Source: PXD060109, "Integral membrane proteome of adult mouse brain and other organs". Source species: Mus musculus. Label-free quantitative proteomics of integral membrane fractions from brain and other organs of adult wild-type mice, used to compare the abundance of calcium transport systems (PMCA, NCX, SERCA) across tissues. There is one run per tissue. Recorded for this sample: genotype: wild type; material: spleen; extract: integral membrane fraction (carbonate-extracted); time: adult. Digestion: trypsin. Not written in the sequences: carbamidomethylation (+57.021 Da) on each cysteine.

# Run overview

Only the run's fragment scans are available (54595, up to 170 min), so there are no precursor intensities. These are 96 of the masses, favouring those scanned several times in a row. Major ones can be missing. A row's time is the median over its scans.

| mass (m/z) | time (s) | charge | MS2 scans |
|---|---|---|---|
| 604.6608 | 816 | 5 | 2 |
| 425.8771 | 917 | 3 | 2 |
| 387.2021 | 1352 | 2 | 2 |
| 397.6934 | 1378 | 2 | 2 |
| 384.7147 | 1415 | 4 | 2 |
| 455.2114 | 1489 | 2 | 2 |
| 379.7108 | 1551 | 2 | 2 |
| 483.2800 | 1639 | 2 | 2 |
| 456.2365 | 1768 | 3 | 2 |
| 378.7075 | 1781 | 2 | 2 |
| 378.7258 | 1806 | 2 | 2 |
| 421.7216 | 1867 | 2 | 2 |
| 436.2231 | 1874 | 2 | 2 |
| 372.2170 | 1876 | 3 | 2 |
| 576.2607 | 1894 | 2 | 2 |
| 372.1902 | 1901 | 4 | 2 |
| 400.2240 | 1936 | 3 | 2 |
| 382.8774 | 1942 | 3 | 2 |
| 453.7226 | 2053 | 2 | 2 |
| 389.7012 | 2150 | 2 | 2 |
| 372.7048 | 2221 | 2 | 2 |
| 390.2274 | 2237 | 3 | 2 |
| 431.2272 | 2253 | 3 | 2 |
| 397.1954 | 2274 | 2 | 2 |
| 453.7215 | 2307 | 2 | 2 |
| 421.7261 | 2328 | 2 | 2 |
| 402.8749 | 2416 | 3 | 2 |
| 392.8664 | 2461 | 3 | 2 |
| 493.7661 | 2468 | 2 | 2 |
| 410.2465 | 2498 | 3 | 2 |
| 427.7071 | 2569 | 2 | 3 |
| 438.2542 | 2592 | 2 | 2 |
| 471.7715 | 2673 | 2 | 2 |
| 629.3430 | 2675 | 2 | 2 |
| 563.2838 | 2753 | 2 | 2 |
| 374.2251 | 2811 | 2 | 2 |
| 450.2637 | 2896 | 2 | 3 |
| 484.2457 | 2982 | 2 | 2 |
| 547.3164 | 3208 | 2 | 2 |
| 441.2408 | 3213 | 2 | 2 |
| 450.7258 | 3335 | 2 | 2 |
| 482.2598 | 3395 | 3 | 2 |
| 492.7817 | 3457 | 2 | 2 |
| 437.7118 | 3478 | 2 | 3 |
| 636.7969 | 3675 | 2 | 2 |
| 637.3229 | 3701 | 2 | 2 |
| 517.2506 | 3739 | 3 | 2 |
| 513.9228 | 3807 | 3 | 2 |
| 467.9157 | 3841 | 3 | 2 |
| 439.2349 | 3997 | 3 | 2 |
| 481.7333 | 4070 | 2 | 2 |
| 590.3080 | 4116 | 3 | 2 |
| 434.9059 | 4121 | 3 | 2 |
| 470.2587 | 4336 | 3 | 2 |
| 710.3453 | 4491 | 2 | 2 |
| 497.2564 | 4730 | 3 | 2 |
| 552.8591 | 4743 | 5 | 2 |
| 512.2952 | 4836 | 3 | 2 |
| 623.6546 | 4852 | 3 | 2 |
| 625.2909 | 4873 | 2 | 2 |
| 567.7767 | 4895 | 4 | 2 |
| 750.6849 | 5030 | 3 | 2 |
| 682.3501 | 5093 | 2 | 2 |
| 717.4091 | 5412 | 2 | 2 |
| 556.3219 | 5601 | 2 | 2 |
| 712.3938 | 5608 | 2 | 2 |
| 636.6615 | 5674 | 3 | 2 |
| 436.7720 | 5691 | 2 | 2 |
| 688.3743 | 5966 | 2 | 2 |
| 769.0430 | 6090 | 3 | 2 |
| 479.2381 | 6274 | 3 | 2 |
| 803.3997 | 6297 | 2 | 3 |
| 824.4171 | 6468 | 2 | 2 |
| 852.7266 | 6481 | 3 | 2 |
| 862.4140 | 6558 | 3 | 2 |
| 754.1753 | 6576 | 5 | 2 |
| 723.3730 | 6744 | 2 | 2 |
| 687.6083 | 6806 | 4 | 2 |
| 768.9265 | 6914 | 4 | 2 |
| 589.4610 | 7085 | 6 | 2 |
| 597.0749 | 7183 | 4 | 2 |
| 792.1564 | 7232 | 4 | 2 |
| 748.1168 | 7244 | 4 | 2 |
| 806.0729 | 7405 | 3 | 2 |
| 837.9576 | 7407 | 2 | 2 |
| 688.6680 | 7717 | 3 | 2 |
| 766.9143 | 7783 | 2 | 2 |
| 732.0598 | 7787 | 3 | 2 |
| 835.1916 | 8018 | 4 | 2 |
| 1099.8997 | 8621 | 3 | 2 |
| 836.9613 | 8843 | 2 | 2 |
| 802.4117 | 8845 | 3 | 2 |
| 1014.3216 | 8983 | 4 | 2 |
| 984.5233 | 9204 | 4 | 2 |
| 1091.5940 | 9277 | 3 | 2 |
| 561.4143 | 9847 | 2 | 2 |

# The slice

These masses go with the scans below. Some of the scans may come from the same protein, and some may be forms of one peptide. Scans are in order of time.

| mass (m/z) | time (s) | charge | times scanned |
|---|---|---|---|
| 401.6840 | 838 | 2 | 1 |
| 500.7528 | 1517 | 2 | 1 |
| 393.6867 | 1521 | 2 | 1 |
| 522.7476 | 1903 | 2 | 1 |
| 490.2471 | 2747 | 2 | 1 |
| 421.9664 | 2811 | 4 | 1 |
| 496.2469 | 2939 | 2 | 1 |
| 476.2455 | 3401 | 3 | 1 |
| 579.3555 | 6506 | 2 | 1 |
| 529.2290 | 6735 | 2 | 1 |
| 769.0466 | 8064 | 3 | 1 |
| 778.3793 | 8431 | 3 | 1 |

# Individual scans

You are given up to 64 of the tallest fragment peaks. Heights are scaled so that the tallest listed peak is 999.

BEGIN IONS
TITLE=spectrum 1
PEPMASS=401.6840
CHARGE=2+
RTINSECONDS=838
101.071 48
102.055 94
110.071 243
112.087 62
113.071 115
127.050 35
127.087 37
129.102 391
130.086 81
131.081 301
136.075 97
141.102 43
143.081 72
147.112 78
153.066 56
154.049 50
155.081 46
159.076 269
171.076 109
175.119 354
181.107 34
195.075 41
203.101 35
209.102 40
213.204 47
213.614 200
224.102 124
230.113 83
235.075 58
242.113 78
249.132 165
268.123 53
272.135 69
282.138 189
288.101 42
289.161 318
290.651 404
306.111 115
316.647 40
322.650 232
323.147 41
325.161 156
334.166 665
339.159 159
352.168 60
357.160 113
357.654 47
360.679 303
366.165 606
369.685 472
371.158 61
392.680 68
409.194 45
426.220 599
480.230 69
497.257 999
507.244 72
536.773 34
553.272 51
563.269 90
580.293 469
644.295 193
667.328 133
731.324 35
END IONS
Sequences that fit: {"ASM[Oxidation]AHNR": 0.99}
Protein: Band 3 anion transport protein (Slc4a1, P04919)
Fragment assignments: 175.12 [y1], 289.16 [y2], 426.22 [y3], 497.26 [y4], 249.13 [y4^2], 644.30 [y5], 322.65 [y5^2], 731.32 [y6], 366.17 [y6^2], 159.08 [b2], 306.11 [b3], 272.14 [y2-NH3], 409.19 [y3-NH3], 480.23 [y4-NH3], 580.29 [y5-CH4SO], 290.65 [y5-CH4SO^2], 667.33 [y6-CH4SO], 334.17 [y6-CH4SO^2], 357.16 [y6-H2O^2], 357.65 [y6-NH3^2], 242.11 [b3-CH4SO], 288.10 [b3-H2O], 131.08 [a2], 369.69 [p-CH4SO^2], 392.68 [p-H2O^2], 181.11 [int AH-CO], 209.10 [int AH], 235.08 [int SM[Oxidation]], 323.15 [int AHN], 110.07 [immonium H], 112.09 [immonium R-NH3]

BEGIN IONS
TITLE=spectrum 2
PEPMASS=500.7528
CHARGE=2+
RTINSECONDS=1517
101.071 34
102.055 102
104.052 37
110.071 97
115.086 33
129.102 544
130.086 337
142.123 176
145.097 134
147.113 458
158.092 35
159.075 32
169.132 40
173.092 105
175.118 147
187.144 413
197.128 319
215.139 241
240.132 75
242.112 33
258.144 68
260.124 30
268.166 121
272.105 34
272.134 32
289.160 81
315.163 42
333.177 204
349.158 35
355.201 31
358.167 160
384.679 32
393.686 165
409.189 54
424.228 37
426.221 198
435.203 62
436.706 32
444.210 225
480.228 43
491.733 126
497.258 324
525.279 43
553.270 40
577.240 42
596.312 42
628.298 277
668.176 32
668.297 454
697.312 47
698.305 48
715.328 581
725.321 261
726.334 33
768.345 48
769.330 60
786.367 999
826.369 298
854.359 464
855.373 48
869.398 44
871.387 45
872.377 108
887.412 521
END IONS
Against scan 1, the neutral mass is about 198.14 Da heavier. The peaks in common include that scan's y1, y2, y3 and y4.
Sequences that fit: {"ITASMAHNR": 0.99}
Protein: Band 3 anion transport protein (Slc4a1, P04919)
Fragment assignments: 175.12 [y1], 289.16 [y2], 426.22 [y3], 497.26 [y4], 628.30 [y5], 715.33 [y6], 358.17 [y6^2], 786.37 [y7], 393.69 [y7^2], 887.41 [y8], 444.21 [y8^2], 215.14 [b2], 158.09 [y1-NH3], 272.13 [y2-NH3], 409.19 [y3-NH3], 480.23 [y4-NH3], 697.31 [y6-H2O], 698.31 [y6-NH3], 349.16 [y6-H2O^2], 384.68 [y7-H2O^2], 869.40 [y8-H2O], 435.20 [y8-H2O^2], 197.13 [b2-H2O], 268.17 [b3-H2O], 355.20 [b4-H2O], 187.14 [a2], 145.10 [int TA-CO], 159.08 [int AS], 173.09 [int TA], 242.11 [int TAS-H2O], 260.12 [int TAS], 104.05 [immonium M], 110.07 [immonium H]

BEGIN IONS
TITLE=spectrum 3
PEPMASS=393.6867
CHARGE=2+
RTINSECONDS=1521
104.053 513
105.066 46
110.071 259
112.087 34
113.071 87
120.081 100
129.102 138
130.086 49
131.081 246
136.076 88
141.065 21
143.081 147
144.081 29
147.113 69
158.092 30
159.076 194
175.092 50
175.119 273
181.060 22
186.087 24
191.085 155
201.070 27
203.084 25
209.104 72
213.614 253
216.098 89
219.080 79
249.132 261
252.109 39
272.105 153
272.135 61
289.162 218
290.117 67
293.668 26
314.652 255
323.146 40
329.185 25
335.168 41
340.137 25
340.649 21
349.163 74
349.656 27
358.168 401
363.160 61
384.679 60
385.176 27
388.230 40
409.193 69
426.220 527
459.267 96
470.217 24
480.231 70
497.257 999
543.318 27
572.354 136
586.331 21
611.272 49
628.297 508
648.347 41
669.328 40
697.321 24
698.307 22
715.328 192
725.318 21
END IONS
Relative to scan 1, this peptide measures about 15.99 Da lighter. Shared peaks include scan 1's b2, y1, y2, y3, y4 and y4^2. Moved by the same mass, divided by the ion's charge: that scan's b3 to 290.12, y5 to 628.30, y5^2 to 314.65, y6 to 715.33, y6^2 to 358.17.
Sequences that fit: {"ASMAHNR": 0.99}
Protein: Band 3 anion transport protein (Slc4a1, P04919)
Fragment assignments: 175.12 [y1], 289.16 [y2], 426.22 [y3], 497.26 [y4], 249.13 [y4^2], 628.30 [y5], 314.65 [y5^2], 715.33 [y6], 358.17 [y6^2], 159.08 [b2], 290.12 [b3], 158.09 [y1-NH3], 272.14 [y2-NH3], 409.19 [y3-NH3], 480.23 [y4-NH3], 611.27 [y5-NH3], 697.32 [y6-H2O], 698.31 [y6-NH3], 349.16 [y6-H2O^2], 349.66 [y6-NH3^2], 141.07 [b2-H2O], 272.11 [b3-H2O], 131.08 [a2], 384.68 [p-H2O^2], 385.18 [p-NH3^2], 175.09 [int MA-CO], 191.09 [int SM-CO], 201.07 [int SM-H2O], 203.08 [int MA], 209.10 [int AH], 219.08 [int SM], 252.11 [int HN], 323.15 [int AHN], 104.05 [immonium M], 110.07 [immonium H], 112.09 [immonium R-NH3]

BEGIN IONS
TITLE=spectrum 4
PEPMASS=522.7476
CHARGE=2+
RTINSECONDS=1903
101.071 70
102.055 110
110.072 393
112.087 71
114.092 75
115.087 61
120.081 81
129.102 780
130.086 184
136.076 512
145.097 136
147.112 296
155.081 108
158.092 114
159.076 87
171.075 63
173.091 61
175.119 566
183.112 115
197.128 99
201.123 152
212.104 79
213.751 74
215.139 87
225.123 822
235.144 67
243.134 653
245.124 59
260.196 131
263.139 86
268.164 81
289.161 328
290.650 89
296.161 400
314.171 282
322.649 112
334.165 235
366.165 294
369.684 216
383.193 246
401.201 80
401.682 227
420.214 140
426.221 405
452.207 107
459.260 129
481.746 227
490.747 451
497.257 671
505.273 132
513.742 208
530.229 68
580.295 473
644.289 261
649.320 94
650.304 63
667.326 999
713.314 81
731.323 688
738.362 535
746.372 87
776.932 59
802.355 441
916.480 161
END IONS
Against scan 2, the neutral mass is about 43.99 Da heavier. Shared peaks include that scan's y1, y2, y3 and y4.
Sequences that fit: {"[Formyl]-ITASM[Oxidation]AHNR": 0.90}
Protein: Band 3 anion transport protein (Slc4a1, P04919)
Fragment assignments: 175.12 [y1], 289.16 [y2], 426.22 [y3], 497.26 [y4], 644.29 [y5], 322.65 [y5^2], 731.32 [y6], 366.17 [y6^2], 802.36 [y7], 401.68 [y7^2], 452.21 [y8^2], 243.13 [b2], 314.17 [b3], 401.20 [b4], 158.09 [y1-NH3], 580.30 [y5-CH4SO], 290.65 [y5-CH4SO^2], 667.33 [y6-CH4SO], 713.31 [y6-H2O], 334.17 [y6-CH4SO^2], 738.36 [y7-CH4SO], 369.68 [y7-CH4SO^2], 225.12 [b2-H2O], 296.16 [b3-H2O], 383.19 [b4-H2O], 530.23 [b5-H2O], 114.09 [a1], 215.14 [a2], 490.75 [p-CH4SO^2], 513.74 [p-H2O^2], 145.10 [int TA-CO], 155.08 [int TA-H2O], 159.08 [int AS], 173.09 [int TA], 110.07 [immonium H], 112.09 [immonium R-NH3]

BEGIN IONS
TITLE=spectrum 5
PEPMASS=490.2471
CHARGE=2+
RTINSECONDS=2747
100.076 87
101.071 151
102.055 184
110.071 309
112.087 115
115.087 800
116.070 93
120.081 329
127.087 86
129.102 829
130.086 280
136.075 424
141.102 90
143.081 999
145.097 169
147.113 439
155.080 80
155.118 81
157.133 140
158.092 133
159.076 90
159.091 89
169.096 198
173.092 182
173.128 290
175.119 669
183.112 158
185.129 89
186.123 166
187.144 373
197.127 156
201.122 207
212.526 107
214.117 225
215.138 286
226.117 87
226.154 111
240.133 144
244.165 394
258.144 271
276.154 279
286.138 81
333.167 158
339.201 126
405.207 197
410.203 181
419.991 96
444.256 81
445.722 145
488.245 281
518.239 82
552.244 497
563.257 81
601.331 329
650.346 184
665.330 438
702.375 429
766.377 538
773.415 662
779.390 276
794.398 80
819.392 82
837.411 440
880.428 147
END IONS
Sequences that fit: {"AAATLM[Oxidation]TER": 0.99}
Protein: Band 3 anion transport protein (Slc4a1, P04919)
Fragment assignments: 175.12 [y1], 405.21 [y3], 552.24 [y4], 665.33 [y5], 333.17 [y5^2], 766.38 [y6], 837.41 [y7], 143.08 [b2], 214.12 [b3], 158.09 [y1-NH3], 488.25 [y4-CH4SO], 601.33 [y5-CH4SO], 702.38 [y6-CH4SO], 773.42 [y7-CH4SO], 819.39 [y7-H2O], 410.20 [y7-H2O^2], 445.72 [y8-H2O^2], 115.09 [a2], 186.12 [a3], 102.06 [immonium E], 112.09 [immonium R-NH3]

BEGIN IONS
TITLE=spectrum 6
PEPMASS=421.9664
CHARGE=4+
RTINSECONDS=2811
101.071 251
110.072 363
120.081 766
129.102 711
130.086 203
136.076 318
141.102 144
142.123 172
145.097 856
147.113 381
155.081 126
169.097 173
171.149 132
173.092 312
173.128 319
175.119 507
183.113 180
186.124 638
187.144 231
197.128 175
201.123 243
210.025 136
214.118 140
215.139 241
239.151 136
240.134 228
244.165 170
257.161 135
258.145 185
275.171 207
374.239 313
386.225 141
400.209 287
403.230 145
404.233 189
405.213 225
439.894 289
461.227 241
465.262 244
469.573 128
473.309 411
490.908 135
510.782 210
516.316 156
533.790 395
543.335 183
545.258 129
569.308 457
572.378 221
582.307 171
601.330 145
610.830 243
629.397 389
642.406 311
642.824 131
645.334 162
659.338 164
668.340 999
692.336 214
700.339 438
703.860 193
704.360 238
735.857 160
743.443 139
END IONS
Against scan 2, the neutral mass is about 684.35 Da heavier. Recurring here: that scan's b2 and y1. Shifted by that mass, divided by the ion's charge: scan 2's y6^2 to 700.34 (y11^2 here), y7^2 to 735.86 (y12^2 here).
Sequences that fit: {"ITAS[Formyl]M[Oxidation]AHNREELLR": 0.90}
Protein: Band 3 anion transport protein (Slc4a1, P04919)
Fragment assignments: 175.12 [y1], 465.26 [y7^2], 533.79 [y8^2], 569.31 [y9^2], 642.82 [y10^2], 700.34 [y11^2], 735.86 [y12^2], 490.91 [y12^3], 215.14 [b2], 610.83 [y10-CH4SO^2], 668.34 [y11-CH4SO^2], 703.86 [y12-CH4SO^2], 197.13 [b2-H2O], 692.34 [b7-CH4SO], 187.14 [a2], 110.07 [immonium H], 704.36 [y12-CH4SO^2 iso1]

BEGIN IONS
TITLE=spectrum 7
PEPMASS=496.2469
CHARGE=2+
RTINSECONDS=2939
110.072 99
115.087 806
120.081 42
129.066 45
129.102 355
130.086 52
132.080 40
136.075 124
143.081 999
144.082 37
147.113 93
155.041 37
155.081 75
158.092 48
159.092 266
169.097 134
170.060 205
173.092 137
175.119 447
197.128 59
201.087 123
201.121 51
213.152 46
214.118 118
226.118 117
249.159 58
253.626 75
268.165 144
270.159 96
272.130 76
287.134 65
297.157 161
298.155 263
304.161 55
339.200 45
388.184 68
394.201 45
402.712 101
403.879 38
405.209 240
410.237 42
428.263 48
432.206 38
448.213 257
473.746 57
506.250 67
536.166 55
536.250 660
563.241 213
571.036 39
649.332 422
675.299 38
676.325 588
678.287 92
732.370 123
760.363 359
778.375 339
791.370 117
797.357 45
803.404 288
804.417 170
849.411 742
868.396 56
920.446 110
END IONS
Relative to scan 5, the neutral mass is about 12.00 Da heavier. Recurring here: that scan's b2, b3, y1 and y3. Shifted by that mass: that scan's y6 to 778.38, y7 to 849.41.
Sequences that fit: {"AAAT[Formyl]LMTER": 0.90}
Protein: Band 3 anion transport protein (Slc4a1, P04919)
Fragment assignments: 175.12 [y1], 304.16 [y2], 405.21 [y3], 536.25 [y4], 649.33 [y5], 778.38 [y6], 849.41 [y7], 920.45 [y8], 143.08 [b2], 214.12 [b3], 158.09 [y1-NH3], 287.13 [y2-NH3], 388.18 [y3-NH3], 760.36 [y6-H2O], 115.09 [a2], 173.09 [int AT[Formyl]-CO], 201.09 [int AT[Formyl]]

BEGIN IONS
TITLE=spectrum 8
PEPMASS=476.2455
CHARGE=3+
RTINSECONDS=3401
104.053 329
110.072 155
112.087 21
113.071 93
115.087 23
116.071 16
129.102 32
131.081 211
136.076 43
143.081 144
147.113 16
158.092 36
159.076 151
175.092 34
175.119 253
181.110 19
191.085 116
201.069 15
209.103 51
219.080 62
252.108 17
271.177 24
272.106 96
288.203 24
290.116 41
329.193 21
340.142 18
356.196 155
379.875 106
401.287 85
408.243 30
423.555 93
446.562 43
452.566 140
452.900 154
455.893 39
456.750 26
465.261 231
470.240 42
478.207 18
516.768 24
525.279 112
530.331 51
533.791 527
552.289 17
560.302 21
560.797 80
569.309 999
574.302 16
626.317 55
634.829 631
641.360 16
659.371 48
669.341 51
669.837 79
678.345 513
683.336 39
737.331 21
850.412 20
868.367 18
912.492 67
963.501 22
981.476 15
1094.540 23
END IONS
Against scan 3, the neutral mass is about 640.36 Da heavier. The peaks in common include scan 3's b2, b3 and y1. Shifted by that mass, divided by the ion's charge: that scan's y4^2 to 569.31 (y9^2 here), y5^2 to 634.83 (y10^2 here), y6^2 to 678.35 (y11^2 here).
Sequences that fit: {"ASMAHNREELLR": 0.99}
Protein: Band 3 anion transport protein (Slc4a1, P04919)
Fragment assignments: 175.12 [y1], 288.20 [y2], 401.29 [y3], 530.33 [y4], 659.37 [y5], 408.24 [y6^2], 465.26 [y7^2], 533.79 [y8^2], 569.31 [y9^2], 379.88 [y9^3], 634.83 [y10^2], 423.56 [y10^3], 678.35 [y11^2], 452.57 [y11^3], 159.08 [b2], 290.12 [b3], 158.09 [y1-NH3], 271.18 [y2-NH3], 641.36 [y5-H2O], 912.49 [y7-NH3], 456.75 [y7-NH3^2], 525.28 [y8-NH3^2], 560.30 [y9-H2O^2], 560.80 [y9-NH3^2], 626.32 [y10-NH3^2], 669.34 [y11-H2O^2], 669.84 [y11-NH3^2], 272.11 [b3-H2O], 131.08 [a2], 470.24 [p-H2O^3], 181.11 [int AH-CO], 191.09 [int SM-CO], 201.07 [int SM-H2O], 209.10 [int AH], 219.08 [int SM], 252.11 [int HN], 340.14 [int MAH], 104.05 [immonium M], 110.07 [immonium H], 112.09 [immonium R-NH3], 452.90 [y11^3 iso1]

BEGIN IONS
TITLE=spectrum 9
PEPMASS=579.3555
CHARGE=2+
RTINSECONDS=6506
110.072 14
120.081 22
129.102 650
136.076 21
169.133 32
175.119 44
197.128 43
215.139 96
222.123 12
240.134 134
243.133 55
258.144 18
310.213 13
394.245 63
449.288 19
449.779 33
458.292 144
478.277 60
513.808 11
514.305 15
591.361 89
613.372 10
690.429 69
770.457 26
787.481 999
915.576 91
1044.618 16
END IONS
Sequences that fit: {"LEKPVLGFVR": 0.99}
Protein: Band 3 anion transport protein (Slc4a1, P04919)
Fragment assignments: 175.12 [y1], 478.28 [y4], 591.36 [y5], 690.43 [y6], 787.48 [y7], 394.25 [y7^2], 915.58 [y8], 458.29 [y8^2], 1044.62 [y9], 243.13 [b2], 770.46 [y7-NH3], 449.78 [y8-NH3^2], 513.81 [y9-H2O^2], 215.14 [a2], 169.13 [int PV-CO], 197.13 [int PV], 240.13 [int EK-H2O], 258.14 [int EK], 310.21 [int PVL], 514.31 [int PVLGF], 613.37 [int PVLGFV], 120.08 [immonium F]

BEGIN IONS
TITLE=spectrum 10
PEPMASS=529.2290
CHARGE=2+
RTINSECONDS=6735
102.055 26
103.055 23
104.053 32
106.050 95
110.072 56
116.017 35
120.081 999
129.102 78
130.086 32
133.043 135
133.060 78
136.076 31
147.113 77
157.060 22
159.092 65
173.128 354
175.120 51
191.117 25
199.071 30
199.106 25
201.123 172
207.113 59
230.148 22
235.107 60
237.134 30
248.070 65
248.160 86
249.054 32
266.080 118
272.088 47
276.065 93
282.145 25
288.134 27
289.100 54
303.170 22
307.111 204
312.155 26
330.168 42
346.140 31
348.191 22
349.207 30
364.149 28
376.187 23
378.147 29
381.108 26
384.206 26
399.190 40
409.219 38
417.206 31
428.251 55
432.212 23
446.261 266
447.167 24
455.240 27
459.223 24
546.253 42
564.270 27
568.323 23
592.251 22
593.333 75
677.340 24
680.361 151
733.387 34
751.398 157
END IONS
Sequences that fit: {"SLESFLDCS": 0.99}
Protein: Band 3 anion transport protein (Slc4a1, P04919)
Fragment assignments: 106.05 [y1], 266.08 [y2], 381.11 [y3], 201.12 [b2], 330.17 [b3], 417.21 [b4], 564.27 [b5], 677.34 [b6], 248.07 [y2-H2O], 312.16 [b3-H2O], 399.19 [b4-H2O], 546.25 [b5-H2O], 173.13 [a2], 207.11 [int SF-CO], 235.11 [int SF], 276.07 [int DC], 346.14 [int ESF-H2O], 348.19 [int SFL], 364.15 [int ESF], 376.19 [int FLD], 102.06 [immonium E], 120.08 [immonium F], 133.04 [immonium C(cam)]

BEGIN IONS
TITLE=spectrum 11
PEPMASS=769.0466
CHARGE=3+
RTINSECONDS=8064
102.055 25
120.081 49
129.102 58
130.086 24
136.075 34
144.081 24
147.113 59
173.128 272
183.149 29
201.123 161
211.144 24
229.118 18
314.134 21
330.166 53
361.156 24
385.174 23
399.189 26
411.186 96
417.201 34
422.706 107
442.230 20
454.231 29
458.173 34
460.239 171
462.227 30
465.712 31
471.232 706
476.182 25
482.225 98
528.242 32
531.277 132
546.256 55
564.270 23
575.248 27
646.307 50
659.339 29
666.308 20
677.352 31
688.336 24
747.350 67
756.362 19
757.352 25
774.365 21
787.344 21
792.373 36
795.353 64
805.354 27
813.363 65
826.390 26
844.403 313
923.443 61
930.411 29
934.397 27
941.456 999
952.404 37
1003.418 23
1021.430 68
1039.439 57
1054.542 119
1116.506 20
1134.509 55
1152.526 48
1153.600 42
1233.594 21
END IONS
Against scan 10, the neutral mass is about 1247.67 Da heavier. The peaks in common include scan 10's b2, b3, b4, b5 and b6.
Sequences that fit: {"SLESFLDCSLVLPPTDAPSEK": 0.99}
Protein: Band 3 anion transport protein (Slc4a1, P04919)
Fragment assignments: 147.11 [y1], 460.24 [y4], 531.28 [y5], 646.31 [y6], 747.35 [y7], 844.40 [y8], 422.71 [y8^2], 941.46 [y9], 471.23 [y9^2], 1054.54 [y10], 1153.60 [y11], 201.12 [b2], 330.17 [b3], 417.20 [b4], 564.27 [b5], 677.35 [b6], 792.37 [b7], 952.40 [b8], 1039.44 [b9], 1152.53 [b10], 129.10 [y1-H2O], 130.09 [y1-NH3], 442.23 [y4-H2O], 826.39 [y8-H2O], 923.44 [y9-H2O], 462.23 [y9-H2O^2], 399.19 [b4-H2O], 546.26 [b5-H2O], 659.34 [b6-H2O], 774.37 [b7-H2O], 934.40 [b8-H2O], 1021.43 [b9-H2O], 1134.51 [b10-H2O], 1233.59 [b11-H2O], 173.13 [a2], 183.15 [int LP-CO], 211.14 [int LP], 229.12 [int LD], 314.13 [int PTD], 361.16 [int CSL], 385.17 [int PTDA], 411.19 [int PPTD], 476.18 [int LDCS], 482.23 [int PPTDA], 102.06 [immonium E], 120.08 [immonium F]

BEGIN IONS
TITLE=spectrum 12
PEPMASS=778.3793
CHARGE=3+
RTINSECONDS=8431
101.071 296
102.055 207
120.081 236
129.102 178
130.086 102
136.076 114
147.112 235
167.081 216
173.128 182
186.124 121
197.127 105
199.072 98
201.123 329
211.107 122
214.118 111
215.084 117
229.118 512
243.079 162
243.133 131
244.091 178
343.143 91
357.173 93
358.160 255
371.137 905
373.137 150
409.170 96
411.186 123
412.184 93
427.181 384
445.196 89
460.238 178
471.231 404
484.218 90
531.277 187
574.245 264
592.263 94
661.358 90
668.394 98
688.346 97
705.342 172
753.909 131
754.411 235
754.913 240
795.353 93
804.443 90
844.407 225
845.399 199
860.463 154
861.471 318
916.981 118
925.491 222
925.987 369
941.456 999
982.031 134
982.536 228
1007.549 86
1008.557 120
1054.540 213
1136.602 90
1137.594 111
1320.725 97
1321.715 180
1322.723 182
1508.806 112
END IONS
Relative to scan 11, this peptide measures about 28.00 Da heavier. Recurring here: scan 11's y1, y4, y5, y8, y9, y9^2 and y10. Moved by the same mass: scan 11's b2 to 229.12, b3 to 358.16, b4 to 445.20, b5 to 592.26, b6 to 705.34.
Sequences that fit: {"[Formyl]-SLESFLDCSLVLPPTDAPSEK": 0.85}
Protein: Band 3 anion transport protein (Slc4a1, P04919)
Fragment assignments: 147.11 [y1], 460.24 [y4], 531.28 [y5], 844.41 [y8], 941.46 [y9], 471.23 [y9^2], 1054.54 [y10], 229.12 [b2], 358.16 [b3], 445.20 [b4], 592.26 [b5], 705.34 [b6], 129.10 [y1-H2O], 130.09 [y1-NH3], 211.11 [b2-H2O], 427.18 [b4-H2O], 574.25 [b5-H2O], 201.12 [a2], 243.13 [int LE], 411.19 [int PPTD], 102.06 [immonium E], 120.08 [immonium F]

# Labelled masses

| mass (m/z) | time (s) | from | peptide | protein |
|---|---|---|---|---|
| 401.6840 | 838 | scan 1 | ASM[Oxidation]AHNR | Slc4a1 |
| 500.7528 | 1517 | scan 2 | ITASMAHNR | Slc4a1 |
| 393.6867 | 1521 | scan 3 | ASMAHNR | Slc4a1 |
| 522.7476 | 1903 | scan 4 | [Formyl]-ITASM[Oxidation]AHNR | Slc4a1 |
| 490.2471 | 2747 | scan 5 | AAATLM[Oxidation]TER | Slc4a1 |
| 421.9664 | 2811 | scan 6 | ITAS[Formyl]M[Oxidation]AHNREELLR | Slc4a1 |
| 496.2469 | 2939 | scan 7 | AAAT[Formyl]LMTER | Slc4a1 |
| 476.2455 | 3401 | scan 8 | ASMAHNREELLR | Slc4a1 |
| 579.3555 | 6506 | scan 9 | LEKPVLGFVR | Slc4a1 |
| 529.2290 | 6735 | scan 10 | SLESFLDCS | Slc4a1 |
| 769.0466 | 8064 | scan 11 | SLESFLDCSLVLPPTDAPSEK | Slc4a1 |
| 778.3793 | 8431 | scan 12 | [Formyl]-SLESFLDCSLVLPPTDAPSEK | Slc4a1 |

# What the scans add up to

- Scans 1, 2, 3, 4, 5, 6, 7, 8, 9, 10, 11 and 12: 8 peptides of Band 3 anion transport protein (Slc4a1, P04919). These scans cover residues 250-259, 297-305 and 309-343 of its 929 residues.